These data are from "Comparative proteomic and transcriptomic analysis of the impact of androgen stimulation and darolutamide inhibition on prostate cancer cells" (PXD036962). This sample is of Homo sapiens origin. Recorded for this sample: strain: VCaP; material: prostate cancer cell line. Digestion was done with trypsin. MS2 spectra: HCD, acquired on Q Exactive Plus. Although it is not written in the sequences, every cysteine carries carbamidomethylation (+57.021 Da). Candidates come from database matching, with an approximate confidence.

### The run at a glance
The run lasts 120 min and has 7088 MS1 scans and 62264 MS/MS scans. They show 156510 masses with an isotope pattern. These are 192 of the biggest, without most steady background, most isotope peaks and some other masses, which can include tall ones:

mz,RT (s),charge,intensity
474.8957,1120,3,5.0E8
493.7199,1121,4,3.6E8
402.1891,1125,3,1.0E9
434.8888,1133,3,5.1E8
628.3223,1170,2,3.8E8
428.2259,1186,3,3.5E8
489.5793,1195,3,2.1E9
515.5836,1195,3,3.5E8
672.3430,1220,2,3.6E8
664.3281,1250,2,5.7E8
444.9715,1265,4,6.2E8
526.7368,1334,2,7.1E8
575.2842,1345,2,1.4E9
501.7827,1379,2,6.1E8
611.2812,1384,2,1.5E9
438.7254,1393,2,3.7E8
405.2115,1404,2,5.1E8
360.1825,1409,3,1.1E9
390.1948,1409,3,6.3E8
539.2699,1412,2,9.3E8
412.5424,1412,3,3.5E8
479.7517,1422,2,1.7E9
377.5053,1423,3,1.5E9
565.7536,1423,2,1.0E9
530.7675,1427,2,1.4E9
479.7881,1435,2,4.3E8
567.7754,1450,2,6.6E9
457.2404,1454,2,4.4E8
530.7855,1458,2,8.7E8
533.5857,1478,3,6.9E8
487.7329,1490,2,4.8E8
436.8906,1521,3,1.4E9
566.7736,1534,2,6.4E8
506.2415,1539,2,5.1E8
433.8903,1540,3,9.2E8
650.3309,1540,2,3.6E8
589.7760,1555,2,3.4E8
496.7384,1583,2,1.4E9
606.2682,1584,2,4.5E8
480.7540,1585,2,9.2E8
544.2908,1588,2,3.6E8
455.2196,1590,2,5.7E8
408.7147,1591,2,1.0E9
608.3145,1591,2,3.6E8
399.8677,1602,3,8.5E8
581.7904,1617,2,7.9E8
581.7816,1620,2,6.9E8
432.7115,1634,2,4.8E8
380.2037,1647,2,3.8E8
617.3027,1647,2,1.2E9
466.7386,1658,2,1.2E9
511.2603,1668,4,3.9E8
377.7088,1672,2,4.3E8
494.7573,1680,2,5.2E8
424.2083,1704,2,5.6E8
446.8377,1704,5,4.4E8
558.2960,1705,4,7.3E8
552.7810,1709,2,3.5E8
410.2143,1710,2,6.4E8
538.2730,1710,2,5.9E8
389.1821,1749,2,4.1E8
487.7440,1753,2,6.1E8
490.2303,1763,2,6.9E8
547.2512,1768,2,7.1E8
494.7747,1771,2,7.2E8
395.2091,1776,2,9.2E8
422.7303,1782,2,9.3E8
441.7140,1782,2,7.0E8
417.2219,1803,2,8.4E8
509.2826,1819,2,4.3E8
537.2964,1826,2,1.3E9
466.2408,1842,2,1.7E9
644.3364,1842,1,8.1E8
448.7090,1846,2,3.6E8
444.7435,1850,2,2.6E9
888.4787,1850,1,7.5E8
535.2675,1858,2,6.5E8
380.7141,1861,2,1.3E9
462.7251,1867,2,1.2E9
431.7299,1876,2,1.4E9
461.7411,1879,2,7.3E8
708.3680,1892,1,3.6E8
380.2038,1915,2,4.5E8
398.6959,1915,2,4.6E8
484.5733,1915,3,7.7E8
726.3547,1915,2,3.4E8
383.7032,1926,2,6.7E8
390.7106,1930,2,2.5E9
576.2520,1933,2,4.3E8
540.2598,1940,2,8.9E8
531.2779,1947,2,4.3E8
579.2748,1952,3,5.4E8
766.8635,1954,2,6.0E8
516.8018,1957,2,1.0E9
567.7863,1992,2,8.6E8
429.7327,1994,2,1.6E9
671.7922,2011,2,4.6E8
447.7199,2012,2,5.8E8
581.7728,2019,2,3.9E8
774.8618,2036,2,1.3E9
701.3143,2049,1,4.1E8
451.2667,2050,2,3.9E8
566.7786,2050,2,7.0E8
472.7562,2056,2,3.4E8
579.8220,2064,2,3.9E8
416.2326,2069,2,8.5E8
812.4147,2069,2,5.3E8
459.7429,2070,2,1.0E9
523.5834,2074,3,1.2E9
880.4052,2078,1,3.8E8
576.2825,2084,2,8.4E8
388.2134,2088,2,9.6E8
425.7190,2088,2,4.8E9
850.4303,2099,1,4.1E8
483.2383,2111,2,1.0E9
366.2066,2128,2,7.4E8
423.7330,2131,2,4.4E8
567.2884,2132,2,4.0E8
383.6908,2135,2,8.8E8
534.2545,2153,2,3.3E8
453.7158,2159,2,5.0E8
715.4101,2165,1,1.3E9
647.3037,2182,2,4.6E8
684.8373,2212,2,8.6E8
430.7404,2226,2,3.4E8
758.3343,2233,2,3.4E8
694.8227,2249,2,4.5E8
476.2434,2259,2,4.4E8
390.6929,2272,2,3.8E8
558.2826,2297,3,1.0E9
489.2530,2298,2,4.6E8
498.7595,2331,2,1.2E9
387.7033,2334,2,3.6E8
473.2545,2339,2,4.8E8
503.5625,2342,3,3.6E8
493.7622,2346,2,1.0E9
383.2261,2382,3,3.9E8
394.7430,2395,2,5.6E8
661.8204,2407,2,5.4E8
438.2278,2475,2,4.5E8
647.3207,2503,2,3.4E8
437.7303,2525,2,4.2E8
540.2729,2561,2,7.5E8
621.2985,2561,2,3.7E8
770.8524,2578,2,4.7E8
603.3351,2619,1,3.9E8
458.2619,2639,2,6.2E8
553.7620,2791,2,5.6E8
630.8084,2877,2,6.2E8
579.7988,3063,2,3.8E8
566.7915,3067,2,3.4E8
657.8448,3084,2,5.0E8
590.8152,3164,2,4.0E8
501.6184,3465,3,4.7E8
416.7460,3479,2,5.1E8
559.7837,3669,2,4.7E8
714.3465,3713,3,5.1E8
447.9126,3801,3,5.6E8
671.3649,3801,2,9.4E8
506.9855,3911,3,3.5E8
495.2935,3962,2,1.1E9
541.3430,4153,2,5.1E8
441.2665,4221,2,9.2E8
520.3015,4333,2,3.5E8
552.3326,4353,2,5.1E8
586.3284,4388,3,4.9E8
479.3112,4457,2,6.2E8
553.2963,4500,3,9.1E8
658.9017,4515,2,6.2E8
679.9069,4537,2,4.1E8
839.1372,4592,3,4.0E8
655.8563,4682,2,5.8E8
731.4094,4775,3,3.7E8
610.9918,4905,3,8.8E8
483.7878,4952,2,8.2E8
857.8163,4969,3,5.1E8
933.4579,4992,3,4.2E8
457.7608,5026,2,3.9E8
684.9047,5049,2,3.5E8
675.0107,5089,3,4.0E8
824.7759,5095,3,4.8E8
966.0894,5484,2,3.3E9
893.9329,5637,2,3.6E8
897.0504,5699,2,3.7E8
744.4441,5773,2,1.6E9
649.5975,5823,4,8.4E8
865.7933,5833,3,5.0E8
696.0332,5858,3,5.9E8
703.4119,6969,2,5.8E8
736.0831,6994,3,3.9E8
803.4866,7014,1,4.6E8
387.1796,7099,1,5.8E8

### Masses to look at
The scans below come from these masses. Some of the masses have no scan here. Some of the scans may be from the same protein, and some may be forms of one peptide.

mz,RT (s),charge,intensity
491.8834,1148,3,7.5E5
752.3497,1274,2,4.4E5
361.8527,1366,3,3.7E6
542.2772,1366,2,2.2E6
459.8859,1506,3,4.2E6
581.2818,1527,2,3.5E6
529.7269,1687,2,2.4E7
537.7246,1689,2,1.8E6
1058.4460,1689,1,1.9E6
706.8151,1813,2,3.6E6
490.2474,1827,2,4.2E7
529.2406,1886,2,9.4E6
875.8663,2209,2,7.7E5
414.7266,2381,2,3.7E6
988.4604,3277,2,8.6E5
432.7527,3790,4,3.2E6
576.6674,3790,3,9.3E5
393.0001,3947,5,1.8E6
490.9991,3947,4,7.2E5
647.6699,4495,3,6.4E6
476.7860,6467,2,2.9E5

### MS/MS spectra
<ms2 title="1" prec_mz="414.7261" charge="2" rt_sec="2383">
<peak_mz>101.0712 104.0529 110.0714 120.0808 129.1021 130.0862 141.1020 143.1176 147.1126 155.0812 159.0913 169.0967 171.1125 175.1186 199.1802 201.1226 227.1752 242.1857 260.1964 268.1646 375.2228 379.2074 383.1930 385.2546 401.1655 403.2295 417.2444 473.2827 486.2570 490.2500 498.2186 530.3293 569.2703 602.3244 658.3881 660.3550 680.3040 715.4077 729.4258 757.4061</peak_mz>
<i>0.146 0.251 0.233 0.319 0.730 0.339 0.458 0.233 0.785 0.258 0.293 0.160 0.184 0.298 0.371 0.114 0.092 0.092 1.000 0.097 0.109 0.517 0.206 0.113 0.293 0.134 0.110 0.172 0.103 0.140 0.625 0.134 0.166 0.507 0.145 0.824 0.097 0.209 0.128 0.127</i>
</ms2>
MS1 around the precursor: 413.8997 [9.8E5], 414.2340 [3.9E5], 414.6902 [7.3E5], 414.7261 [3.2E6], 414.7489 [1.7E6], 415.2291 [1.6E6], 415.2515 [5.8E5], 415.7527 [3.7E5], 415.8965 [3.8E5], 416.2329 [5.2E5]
Peak labels: y(2)+ at 260.1964, y(6)+ at 660.3550, y(1)+ at 147.1126, y(1)-H2O+ at 129.1021, internal-PGIDD at 498.2186, y(7)++ at 379.2074, a(2)+ at 141.1020, y(1)-NH3+ at 130.0862, internal-GIDD at 401.1655, internal-PGID at 383.1930, b(2)+ at 169.0967, y(4)+ at 490.2500, y(7)+ at 757.4061, y(3)+ at 375.2228, internal-PGI at 268.1646, y(2)-H2O+ at 242.1857
Shortlist:
  APGIDDIK (very strong)

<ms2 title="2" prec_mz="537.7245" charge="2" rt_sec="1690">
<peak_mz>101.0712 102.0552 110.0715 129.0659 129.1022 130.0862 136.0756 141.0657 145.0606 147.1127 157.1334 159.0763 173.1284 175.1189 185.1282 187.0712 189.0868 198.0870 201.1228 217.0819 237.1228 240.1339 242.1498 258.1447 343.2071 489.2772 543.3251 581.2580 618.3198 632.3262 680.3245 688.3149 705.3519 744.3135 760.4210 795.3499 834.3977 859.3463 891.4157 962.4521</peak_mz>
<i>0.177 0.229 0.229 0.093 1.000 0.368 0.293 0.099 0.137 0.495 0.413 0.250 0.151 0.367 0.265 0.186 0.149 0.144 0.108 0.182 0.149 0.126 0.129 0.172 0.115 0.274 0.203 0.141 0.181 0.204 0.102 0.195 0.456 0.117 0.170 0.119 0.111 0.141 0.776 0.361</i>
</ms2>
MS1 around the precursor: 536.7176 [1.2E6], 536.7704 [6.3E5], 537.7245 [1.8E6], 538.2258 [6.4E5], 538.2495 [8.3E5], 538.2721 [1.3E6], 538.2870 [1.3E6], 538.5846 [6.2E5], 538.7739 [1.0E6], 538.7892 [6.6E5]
Peak labels: y(1)-H2O+ at 129.1022, y(1)+ at 147.1127, y(1)-NH3+ at 130.0862, immonium Y at 136.0756, immonium E at 102.0552, b(3)-H2O+ at 198.0870, y(5)+ at 581.2580, y(7)+ at 859.3463, b(2)+ at 145.0606, y(7)-CH4SO+ at 795.3499, y(6)+ at 744.3135, y(2)-NH3+ at 201.1228, y(6)-CH4SO+ at 680.3245
Shortlist:
  GSADYSM[+15.9949]EAK (very strong)

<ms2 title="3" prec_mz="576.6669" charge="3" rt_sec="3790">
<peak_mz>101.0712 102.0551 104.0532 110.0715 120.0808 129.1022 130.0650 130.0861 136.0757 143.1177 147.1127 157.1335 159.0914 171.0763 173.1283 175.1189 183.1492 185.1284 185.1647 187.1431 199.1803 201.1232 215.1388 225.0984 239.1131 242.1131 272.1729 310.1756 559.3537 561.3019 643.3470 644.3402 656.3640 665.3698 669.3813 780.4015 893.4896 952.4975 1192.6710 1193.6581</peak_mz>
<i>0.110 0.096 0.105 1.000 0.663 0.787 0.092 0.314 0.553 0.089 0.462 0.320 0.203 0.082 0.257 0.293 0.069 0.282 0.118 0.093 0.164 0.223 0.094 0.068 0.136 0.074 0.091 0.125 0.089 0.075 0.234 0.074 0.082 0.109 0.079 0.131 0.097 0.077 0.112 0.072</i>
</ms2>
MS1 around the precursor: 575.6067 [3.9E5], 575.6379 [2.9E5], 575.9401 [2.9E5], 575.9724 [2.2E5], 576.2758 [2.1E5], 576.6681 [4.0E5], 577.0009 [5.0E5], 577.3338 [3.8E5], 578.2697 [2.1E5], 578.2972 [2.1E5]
Peak labels: immonium H at 110.0715, y(1)-H2O+ at 129.1022, immonium Y at 136.0757, y(1)+ at 147.1127, a(2)+ at 157.1335, y(1)-NH3+ at 130.0861, b(2)+ at 185.1284, internal-SL-CO at 173.1283, y(5)+ at 643.3470, internal-SL at 201.1232, internal-TH at 239.1131, y(6)+ at 780.4015, y(2)+ at 310.1756, y(10)+ at 1192.6710, y(11)++ at 665.3698, y(7)+ at 893.4896, internal-LT at 215.1388, internal-LT-CO at 187.1431, y(11)-H2O++ at 656.3640, internal-HS at 225.0984
Shortlist:
  LALTHSLVLHYGLYK (very strong)

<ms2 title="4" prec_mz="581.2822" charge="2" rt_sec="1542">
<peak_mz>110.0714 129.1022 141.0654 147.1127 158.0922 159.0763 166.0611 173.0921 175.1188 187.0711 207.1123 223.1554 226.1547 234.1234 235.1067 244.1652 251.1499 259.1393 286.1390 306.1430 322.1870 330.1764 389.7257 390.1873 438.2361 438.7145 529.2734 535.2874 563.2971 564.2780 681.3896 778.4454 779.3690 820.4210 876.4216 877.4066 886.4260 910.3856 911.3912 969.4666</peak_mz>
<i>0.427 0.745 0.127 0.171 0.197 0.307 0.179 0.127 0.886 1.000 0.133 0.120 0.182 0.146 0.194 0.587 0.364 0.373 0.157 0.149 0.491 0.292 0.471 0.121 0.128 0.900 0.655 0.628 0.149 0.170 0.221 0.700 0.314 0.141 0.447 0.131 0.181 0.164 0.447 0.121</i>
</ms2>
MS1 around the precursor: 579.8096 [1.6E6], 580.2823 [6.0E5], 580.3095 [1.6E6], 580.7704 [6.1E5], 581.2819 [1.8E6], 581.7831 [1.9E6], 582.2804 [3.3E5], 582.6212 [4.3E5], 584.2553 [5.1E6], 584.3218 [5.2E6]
Peak labels: y(1)+ at 175.1188, y(4)+ at 529.2734, y(1)-NH3+ at 158.0922, y(7)+ at 886.4260, y(8)-CH4SO+ at 969.4666
Shortlist:
  KM[+15.9949]LEDPQER (strong)

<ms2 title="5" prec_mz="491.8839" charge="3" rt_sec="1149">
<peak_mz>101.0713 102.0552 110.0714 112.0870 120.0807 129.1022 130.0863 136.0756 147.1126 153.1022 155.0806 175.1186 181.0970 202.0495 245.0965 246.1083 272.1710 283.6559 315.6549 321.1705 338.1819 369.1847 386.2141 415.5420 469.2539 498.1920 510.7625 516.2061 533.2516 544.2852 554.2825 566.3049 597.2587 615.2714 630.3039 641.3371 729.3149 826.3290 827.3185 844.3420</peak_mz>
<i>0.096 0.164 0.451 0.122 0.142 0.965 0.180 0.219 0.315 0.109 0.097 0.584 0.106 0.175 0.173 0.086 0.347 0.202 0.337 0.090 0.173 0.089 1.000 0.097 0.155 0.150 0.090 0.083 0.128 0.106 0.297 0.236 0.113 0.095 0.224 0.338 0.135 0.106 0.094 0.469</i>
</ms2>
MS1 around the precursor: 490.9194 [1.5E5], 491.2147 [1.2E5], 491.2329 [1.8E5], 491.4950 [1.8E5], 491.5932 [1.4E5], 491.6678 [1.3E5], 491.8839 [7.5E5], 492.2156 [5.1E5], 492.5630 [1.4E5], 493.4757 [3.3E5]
Peak labels: y(3)+ at 386.2141, y(1)+ at 175.1186, b(7)+ at 844.3420, y(5)++ at 315.6549, y(5)-CH4SO+ at 566.3049, y(5)+ at 630.3039, y(5)-CH4SO++ at 283.6559, internal-PM[+15.9949] at 245.0965, a(1)+ at 102.0552, y(4)-CH4SO+ at 469.2539, b(4)-H2O+ at 498.1920, b(6)+ at 729.3149, y(4)+ at 533.2516, immonium R-NH3 at 112.0870, b(5)-H2O+ at 597.2587, b(7)-H2O+ at 826.3290, b(5)+ at 615.2714, b(7)-NH3+ at 827.3185, y(3)-NH3+ at 369.1847, b(4)+ at 516.2061
Shortlist:
  EDRDVNDPM[+15.9949]PNR (very strong)

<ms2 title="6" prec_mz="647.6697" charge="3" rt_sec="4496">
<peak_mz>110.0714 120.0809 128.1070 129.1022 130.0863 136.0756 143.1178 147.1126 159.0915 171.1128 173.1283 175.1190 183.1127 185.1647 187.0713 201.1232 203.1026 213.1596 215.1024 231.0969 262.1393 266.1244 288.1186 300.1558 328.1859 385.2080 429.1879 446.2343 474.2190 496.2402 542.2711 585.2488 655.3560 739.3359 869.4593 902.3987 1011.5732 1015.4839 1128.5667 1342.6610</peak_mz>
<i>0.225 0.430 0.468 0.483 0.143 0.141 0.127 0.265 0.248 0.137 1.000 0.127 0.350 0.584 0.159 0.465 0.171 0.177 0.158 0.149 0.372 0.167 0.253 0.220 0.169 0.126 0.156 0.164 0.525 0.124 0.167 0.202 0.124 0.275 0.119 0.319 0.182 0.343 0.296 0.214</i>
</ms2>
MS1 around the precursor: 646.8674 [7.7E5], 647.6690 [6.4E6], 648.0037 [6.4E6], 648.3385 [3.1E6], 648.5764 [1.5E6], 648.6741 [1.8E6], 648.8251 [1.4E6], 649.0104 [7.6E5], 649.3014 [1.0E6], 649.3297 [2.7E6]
Peak labels: a(2)+ at 173.1283, internal-LV-CO at 185.1647, y(4)+ at 474.2190, y(1)-H2O+ at 129.1022, b(2)+ at 201.1232, y(2)+ at 262.1393, b(2)-H2O+ at 183.1127, y(8)+ at 1015.4839, y(7)+ at 902.3987, y(9)+ at 1128.5667, y(6)+ at 739.3359, y(1)+ at 147.1126, internal-TEG at 288.1186, immonium H at 110.0714, internal-EGL at 300.1558, y(11)+ at 1342.6610, y(5)-NH3+ at 585.2488, internal-LV at 213.1596, internal-TE-CO at 203.1026, internal-LVD at 328.1859, internal-HQ at 266.1244, internal-LYHQ at 542.2711, internal-EG at 187.0713, internal-VD at 215.1024, internal-YHQ at 429.1879, internal-TE at 231.0969, y(1)-NH3+ at 130.0863, immonium Y at 136.0756, internal-GL at 171.1128, internal-GL-CO at 143.1178, internal-GLVD at 385.2080
Shortlist:
  VTEGLVDVILYHQPDDK (very strong)

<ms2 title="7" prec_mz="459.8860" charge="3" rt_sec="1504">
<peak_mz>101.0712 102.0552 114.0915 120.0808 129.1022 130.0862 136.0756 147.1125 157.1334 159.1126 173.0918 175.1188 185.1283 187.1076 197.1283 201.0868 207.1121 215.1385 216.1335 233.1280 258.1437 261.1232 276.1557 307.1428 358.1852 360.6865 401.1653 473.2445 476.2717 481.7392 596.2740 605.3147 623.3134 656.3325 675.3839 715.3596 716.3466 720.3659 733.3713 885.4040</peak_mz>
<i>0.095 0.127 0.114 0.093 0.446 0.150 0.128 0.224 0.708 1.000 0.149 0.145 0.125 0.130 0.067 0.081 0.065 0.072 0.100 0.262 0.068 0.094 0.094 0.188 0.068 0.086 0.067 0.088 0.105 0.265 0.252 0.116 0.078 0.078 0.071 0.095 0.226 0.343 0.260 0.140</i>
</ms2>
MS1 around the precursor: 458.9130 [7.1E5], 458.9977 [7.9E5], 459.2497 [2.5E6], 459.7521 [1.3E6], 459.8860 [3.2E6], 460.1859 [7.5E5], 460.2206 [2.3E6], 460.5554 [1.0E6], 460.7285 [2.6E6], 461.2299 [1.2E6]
Peak labels: a(2)+ at 159.1126, y(1)-H2O+ at 129.1022, y(7)++ at 481.7392, y(9)++ at 596.2740, y(1)+ at 147.1125, y(2)+ at 307.1428, y(1)-NH3+ at 130.0862, b(2)+ at 187.1076, immonium E at 102.0552, immonium Q at 101.0712
Shortlist:
  SVNDLRQEECK (strong)

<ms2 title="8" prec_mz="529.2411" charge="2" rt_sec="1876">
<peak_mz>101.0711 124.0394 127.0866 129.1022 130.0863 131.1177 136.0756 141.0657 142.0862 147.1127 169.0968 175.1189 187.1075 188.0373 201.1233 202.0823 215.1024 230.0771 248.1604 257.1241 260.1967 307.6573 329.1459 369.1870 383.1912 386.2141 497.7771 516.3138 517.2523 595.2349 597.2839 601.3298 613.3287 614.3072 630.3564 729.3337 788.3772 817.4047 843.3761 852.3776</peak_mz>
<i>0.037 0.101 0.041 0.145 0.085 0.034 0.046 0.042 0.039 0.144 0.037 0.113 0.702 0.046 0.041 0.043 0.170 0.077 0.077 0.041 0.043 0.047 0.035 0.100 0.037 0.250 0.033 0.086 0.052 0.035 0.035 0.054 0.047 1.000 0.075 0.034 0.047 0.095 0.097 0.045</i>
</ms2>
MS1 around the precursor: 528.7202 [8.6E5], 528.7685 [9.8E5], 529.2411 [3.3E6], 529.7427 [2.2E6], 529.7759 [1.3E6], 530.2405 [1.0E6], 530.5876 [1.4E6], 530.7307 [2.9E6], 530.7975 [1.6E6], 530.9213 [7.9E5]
Peak labels: y(5)+ at 614.3072, a(2)+ at 187.1075, y(3)+ at 386.2141, b(2)+ at 215.1024, y(1)+ at 175.1189, y(3)-NH3+ at 369.1870, y(7)+ at 843.3761, internal-ND at 230.0771, y(4)+ at 517.2523, y(5)++ at 307.6573, internal-ND-CO at 202.0823, y(5)-NH3+ at 597.2839, b(3)+ at 329.1459, y(6)+ at 729.3337
Shortlist:
  DVNDPMPNR (very strong)

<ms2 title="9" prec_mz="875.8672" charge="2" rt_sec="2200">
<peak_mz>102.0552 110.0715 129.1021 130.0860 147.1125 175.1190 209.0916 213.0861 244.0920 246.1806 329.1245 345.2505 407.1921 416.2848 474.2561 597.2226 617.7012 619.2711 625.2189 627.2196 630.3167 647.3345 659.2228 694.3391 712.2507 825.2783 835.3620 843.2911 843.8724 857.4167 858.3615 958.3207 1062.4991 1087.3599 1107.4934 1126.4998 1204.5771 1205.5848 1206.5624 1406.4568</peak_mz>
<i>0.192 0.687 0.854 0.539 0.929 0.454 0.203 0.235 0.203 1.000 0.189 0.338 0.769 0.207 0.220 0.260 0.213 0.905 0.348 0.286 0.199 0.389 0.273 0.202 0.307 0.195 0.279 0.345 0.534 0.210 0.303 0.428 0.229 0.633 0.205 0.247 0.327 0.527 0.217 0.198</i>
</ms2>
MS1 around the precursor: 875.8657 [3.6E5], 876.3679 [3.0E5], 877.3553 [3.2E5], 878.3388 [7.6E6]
Peak labels: y(2)+ at 246.1806, y(1)+ at 147.1125, y(1)-H2O+ at 129.1021, immonium H at 110.0715, b(9)+ at 1087.3599, y(1)-NH3+ at 130.0860, b(8)+ at 958.3207, b(5)+ at 625.2189, b(7)+ at 843.2911, y(3)+ at 345.2505, b(6)+ at 712.2507, b(11)-H2O++ at 659.2228, a(5)+ at 597.2226, y(10)+ at 1126.4998, b(10)++ at 617.7012, y(4)+ at 416.2848, internal-DQ at 244.0920, b(7)-H2O+ at 825.2783, a(1)+ at 102.0552
Shortlist:
  [+42.0106]-SDQDHSMDEM[+15.9949]TAVVK (very strong)

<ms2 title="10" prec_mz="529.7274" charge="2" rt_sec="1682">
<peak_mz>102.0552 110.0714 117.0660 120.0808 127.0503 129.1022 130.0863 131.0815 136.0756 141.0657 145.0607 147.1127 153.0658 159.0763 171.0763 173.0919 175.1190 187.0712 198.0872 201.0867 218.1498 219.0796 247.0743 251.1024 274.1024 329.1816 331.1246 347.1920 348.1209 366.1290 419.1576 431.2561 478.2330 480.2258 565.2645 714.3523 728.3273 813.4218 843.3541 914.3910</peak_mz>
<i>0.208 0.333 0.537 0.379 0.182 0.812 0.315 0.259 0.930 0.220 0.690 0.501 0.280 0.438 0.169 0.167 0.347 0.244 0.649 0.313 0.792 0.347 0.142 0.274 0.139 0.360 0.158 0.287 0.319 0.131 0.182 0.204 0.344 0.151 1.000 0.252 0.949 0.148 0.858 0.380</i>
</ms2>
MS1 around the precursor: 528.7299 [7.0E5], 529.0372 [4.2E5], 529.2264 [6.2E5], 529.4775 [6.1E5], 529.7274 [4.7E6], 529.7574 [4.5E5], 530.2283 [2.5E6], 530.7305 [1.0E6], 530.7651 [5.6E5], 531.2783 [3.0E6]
Compared with scan 2, this peptide measures about 15.99 Da lighter. Recurring here: scan 2's b(2)+ and y(1)+. Shifted by that mass: that scan's y(5)+ to 565.2645, y(6)+ to 728.3273, y(7)+ to 843.3541.
Peak labels: y(5)+ at 565.2645, y(6)+ at 728.3273, immonium Y at 136.0756, y(7)+ at 843.3541, y(1)-H2O+ at 129.1022, y(2)+ at 218.1498, b(2)+ at 145.0607, b(3)-H2O+ at 198.0872, a(2)+ at 117.0660, y(1)+ at 147.1127, internal-SA at 159.0763, y(8)+ at 914.3910, y(3)-H2O+ at 329.1816, internal-SM at 219.0796, y(4)+ at 478.2330, internal-SME at 348.1209, y(1)-NH3+ at 130.0863, internal-EA at 201.0867, y(3)+ at 347.1920, internal-YS at 251.1024, internal-SA-CO at 131.0815, internal-AD at 187.0712, internal-SA-H2O at 141.0657, immonium E at 102.0552, b(2)-H2O+ at 127.0503, internal-SMEA at 419.1576, internal-EA-CO at 173.0919, b(4)+ at 331.1246, internal-SAD at 274.1024, internal-DYS at 366.1290
Shortlist:
  GSADYSMEAK (very strong)

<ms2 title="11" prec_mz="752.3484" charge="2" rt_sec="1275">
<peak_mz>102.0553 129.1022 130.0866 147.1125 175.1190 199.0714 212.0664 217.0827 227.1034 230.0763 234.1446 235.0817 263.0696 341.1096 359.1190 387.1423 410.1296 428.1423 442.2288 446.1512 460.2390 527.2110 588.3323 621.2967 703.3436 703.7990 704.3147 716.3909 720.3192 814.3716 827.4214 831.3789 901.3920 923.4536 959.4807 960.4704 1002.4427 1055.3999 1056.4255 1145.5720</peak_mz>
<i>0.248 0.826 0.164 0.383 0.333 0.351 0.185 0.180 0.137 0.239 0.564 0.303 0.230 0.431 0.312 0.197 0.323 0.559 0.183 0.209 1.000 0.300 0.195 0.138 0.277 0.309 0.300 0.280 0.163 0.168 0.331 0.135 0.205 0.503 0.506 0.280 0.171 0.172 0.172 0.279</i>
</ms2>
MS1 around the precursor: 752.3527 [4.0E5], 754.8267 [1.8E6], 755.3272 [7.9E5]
Peak labels: y(4)+ at 460.2390, y(1)-H2O+ at 129.1022, y(2)+ at 234.1446, b(4)-H2O+ at 428.1423, y(9)+ at 959.4807, b(3)-H2O+ at 341.1096, y(1)+ at 147.1125, internal-SE-H2O at 199.0714, y(8)-NH3+ at 827.4214, b(3)+ at 359.1190, b(5)-H2O+ at 527.2110, y(7)+ at 716.3909, y(11)+ at 1145.5720, immonium E at 102.0553, b(2)+ at 230.0763, b(4)+ at 446.1512, y(5)+ at 588.3323, b(2)-H2O+ at 212.0664, y(4)-H2O+ at 442.2288, internal-SE at 217.0827, y(1)-NH3+ at 130.0866, internal-PE at 227.1034
Shortlist:
  [+27.9949]-NSESVDQGAKPESK (strong)

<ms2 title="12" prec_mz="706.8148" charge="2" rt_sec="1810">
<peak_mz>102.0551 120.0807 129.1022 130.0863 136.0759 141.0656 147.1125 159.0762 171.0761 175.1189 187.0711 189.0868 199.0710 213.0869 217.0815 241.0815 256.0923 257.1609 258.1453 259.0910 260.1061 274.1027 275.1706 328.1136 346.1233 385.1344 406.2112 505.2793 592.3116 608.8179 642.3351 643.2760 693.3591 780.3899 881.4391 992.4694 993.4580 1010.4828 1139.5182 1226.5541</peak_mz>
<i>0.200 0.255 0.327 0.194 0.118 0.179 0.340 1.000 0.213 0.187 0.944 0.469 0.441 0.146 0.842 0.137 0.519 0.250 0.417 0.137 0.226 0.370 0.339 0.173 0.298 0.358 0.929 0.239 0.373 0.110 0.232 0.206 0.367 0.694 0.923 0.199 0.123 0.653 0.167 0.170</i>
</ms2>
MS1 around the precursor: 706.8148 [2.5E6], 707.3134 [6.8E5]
Peak labels: a(2)+ at 159.0762, b(2)+ at 187.0711, y(3)+ at 406.2112, y(8)+ at 881.4391, internal-SE at 217.0815, y(7)+ at 780.3899, y(9)+ at 1010.4828, b(3)-H2O+ at 256.0923, internal-TS at 189.0868, internal-SE-H2O at 199.0710, y(2)-NH3+ at 258.1453, y(5)+ at 592.3116, b(3)+ at 274.1027, y(6)+ at 693.3591, b(4)-H2O+ at 385.1344, y(1)+ at 147.1125, y(2)+ at 275.1706, y(1)-H2O+ at 129.1022, internal-SEE at 346.1233, y(2)-H2O+ at 257.1609, y(4)+ at 505.2793, internal-MQ at 260.1061, internal-TS-H2O at 171.0761, immonium E at 102.0551, y(9)-H2O+ at 992.4694, y(1)-NH3+ at 130.0863, internal-SEE-H2O at 328.1136, y(11)+ at 1226.5541, y(10)+ at 1139.5182, internal-EE at 259.0910, internal-EE-H2O at 241.0815, y(9)-NH3+ at 993.4580
Shortlist:
  DASEETSTSVMQK (very strong)

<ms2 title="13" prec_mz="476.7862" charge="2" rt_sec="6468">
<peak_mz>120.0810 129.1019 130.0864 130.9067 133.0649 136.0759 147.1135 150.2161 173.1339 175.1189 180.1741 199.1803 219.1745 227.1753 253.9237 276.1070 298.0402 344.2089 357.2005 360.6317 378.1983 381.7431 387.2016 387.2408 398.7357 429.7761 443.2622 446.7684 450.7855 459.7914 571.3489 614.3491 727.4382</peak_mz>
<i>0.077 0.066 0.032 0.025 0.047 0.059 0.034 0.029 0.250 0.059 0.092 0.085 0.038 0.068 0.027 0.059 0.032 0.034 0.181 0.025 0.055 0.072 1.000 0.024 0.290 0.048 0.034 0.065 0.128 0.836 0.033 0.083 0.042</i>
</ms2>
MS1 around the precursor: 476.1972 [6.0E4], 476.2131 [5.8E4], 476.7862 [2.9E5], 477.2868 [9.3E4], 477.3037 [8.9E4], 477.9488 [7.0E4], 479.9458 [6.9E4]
Peak labels: nothing assigned
Shortlist: no peptide assigned

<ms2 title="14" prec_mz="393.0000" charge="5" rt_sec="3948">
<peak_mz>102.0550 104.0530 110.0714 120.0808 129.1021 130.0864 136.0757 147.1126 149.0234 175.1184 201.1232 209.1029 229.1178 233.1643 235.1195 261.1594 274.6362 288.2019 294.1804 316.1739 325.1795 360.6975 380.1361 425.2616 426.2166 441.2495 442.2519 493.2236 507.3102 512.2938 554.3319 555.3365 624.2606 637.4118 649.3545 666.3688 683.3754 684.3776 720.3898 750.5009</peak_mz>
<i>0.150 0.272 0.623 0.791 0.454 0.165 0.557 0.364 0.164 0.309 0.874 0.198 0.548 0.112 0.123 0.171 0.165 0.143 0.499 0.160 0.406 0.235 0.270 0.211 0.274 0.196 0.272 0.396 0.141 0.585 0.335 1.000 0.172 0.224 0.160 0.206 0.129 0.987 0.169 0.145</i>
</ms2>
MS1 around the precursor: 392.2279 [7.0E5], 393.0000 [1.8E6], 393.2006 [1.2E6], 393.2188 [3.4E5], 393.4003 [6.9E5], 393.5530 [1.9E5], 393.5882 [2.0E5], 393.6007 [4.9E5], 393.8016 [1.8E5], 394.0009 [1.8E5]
Peak labels: immonium H at 110.0714, y(4)+ at 512.2938, y(5)++ at 325.1795, b(4)-NH3+ at 493.2236, y(1)+ at 175.1184, y(7)++ at 426.2166, immonium M at 104.0530, b(3)-NH3+ at 380.1361, y(6)++ at 360.6975, y(3)+ at 425.2616, b(5)-NH3+ at 624.2606, y(6)+ at 720.3898, y(5)+ at 649.3545, y(5)-H2O++ at 316.1739, y(2)+ at 288.2019
Shortlist:
  QMHLMIDQLMAHSHLR (strong)

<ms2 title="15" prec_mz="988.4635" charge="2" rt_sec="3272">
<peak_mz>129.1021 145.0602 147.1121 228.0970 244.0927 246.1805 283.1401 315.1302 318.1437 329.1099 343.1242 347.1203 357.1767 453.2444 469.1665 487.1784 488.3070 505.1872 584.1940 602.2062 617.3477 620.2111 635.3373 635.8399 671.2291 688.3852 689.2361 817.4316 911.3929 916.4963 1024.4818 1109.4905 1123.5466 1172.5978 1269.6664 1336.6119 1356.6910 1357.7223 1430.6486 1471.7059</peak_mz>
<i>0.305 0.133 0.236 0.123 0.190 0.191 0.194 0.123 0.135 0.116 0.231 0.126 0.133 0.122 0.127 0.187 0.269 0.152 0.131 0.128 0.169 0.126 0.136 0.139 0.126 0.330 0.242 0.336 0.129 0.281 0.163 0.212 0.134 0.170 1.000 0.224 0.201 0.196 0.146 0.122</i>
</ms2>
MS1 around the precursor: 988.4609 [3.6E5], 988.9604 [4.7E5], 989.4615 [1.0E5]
Peak labels: y(12)+ at 1269.6664, y(7)+ at 817.4316, y(6)+ at 688.3852, y(1)-H2O+ at 129.1021, y(8)+ at 916.4963, y(4)+ at 488.3070, b(8)-H2O+ at 689.2361, y(1)+ at 147.1121, b(4)-H2O+ at 343.1242, y(13)+ at 1356.6910, internal-PGQ at 283.1401, y(2)+ at 246.1805, b(6)-H2O+ at 487.1784, y(5)+ at 617.3477, b(6)+ at 505.1872, y(12)++ 13C at 635.8399, y(12)++ at 635.3373, a(2)+ at 145.0602, b(7)-H2O+ at 602.2062, b(7)+ at 620.2111, internal-SGSD at 347.1203, internal-PGQAV at 453.2444
Shortlist:
  N[+0.9840]GTSGSDSPGQAVEAEEIVK (very strong)

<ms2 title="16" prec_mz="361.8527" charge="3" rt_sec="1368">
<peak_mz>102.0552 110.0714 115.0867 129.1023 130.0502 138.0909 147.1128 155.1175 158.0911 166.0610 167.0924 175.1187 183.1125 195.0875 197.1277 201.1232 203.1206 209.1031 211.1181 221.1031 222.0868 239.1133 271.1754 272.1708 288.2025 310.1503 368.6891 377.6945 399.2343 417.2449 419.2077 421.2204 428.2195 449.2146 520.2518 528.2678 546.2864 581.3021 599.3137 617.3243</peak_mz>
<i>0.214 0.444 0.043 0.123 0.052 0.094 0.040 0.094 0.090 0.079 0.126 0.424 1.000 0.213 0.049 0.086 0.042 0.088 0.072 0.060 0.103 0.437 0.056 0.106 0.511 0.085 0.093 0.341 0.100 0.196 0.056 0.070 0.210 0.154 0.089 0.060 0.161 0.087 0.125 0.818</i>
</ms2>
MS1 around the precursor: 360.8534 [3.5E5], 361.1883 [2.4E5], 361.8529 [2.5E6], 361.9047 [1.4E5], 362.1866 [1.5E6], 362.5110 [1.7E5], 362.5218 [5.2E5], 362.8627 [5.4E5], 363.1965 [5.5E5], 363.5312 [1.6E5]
Peak labels: y(5)+ at 617.3243, y(2)+ at 288.2025, immonium H at 110.0714, internal-TH at 239.1133, y(1)+ at 175.1187, y(6)++ at 377.6945, a(1)+ at 102.0552, y(7)++ at 428.2195, y(3)+ at 417.2449, y(4)+ at 546.2864, b(4)-H2O+ at 449.2146, y(5)-H2O+ at 599.3137, y(3)-H2O+ at 399.2343, y(6)-H2O++ at 368.6891, y(1)-NH3+ at 158.0911, b(5)-H2O+ at 520.2518, internal-HA at 209.1031, a(2)+ at 201.1232, internal-THA at 310.1503, internal-TH-CO at 211.1181, internal-TH-H2O at 221.1031, y(2)-NH3+ at 271.1754
Shortlist:
  EVTHAEEIR (very strong)

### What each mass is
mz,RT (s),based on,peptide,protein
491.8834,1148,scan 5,EDRDVNDPM[+15.9949]PNR,GALNT7
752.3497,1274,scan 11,[+27.9949]-NSESVDQGAKPESK,FAM114A2
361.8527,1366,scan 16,EVTHAEEIR,OSBPL1A
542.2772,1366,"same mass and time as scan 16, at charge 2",EVTHAEEIR,OSBPL1A
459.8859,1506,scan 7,SVNDLRQEECK,GALNT7
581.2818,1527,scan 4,KM[+15.9949]LEDPQER,DDX23
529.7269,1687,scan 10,GSADYSMEAK,TLE3
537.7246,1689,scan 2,GSADYSM[+15.9949]EAK,TLE3
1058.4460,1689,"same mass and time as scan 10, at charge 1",GSADYSMEAK,TLE3
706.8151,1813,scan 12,DASEETSTSVMQK,SMG9
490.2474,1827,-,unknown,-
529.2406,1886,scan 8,DVNDPMPNR,GALNT7
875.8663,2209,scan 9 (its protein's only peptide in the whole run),[+42.0106]-SDQDHSMDEM[+15.9949]TAVVK,SP1 (rests on one peptide)
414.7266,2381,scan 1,APGIDDIK,WNK1
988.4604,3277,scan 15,N[+0.9840]GTSGSDSPGQAVEAEEIVK,CTDSPL2
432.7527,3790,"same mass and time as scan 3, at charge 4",LALTHSLVLHYGLYK,HDAC3
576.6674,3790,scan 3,LALTHSLVLHYGLYK,HDAC3
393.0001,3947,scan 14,QMHLMIDQLMAHSHLR,SMG9
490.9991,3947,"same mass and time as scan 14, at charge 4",QMHLMIDQLMAHSHLR,SMG9
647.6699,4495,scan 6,VTEGLVDVILYHQPDDK,HNRNPR
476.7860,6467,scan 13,unknown,-

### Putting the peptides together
- Scans 5, 7 and 8: 3 peptides of N-acetylgalactosaminyltransferase 7 (GALNT7, Q86SF2). These scans cover residues 43-54 and 188-198 of its 657 residues.
- Scans 12 and 14: 2 peptides of Nonsense-mediated mRNA decay factor SMG9 (SMG9, Q9H0W8). These scans cover residues 51-63 and 386-401 of its 520 residues.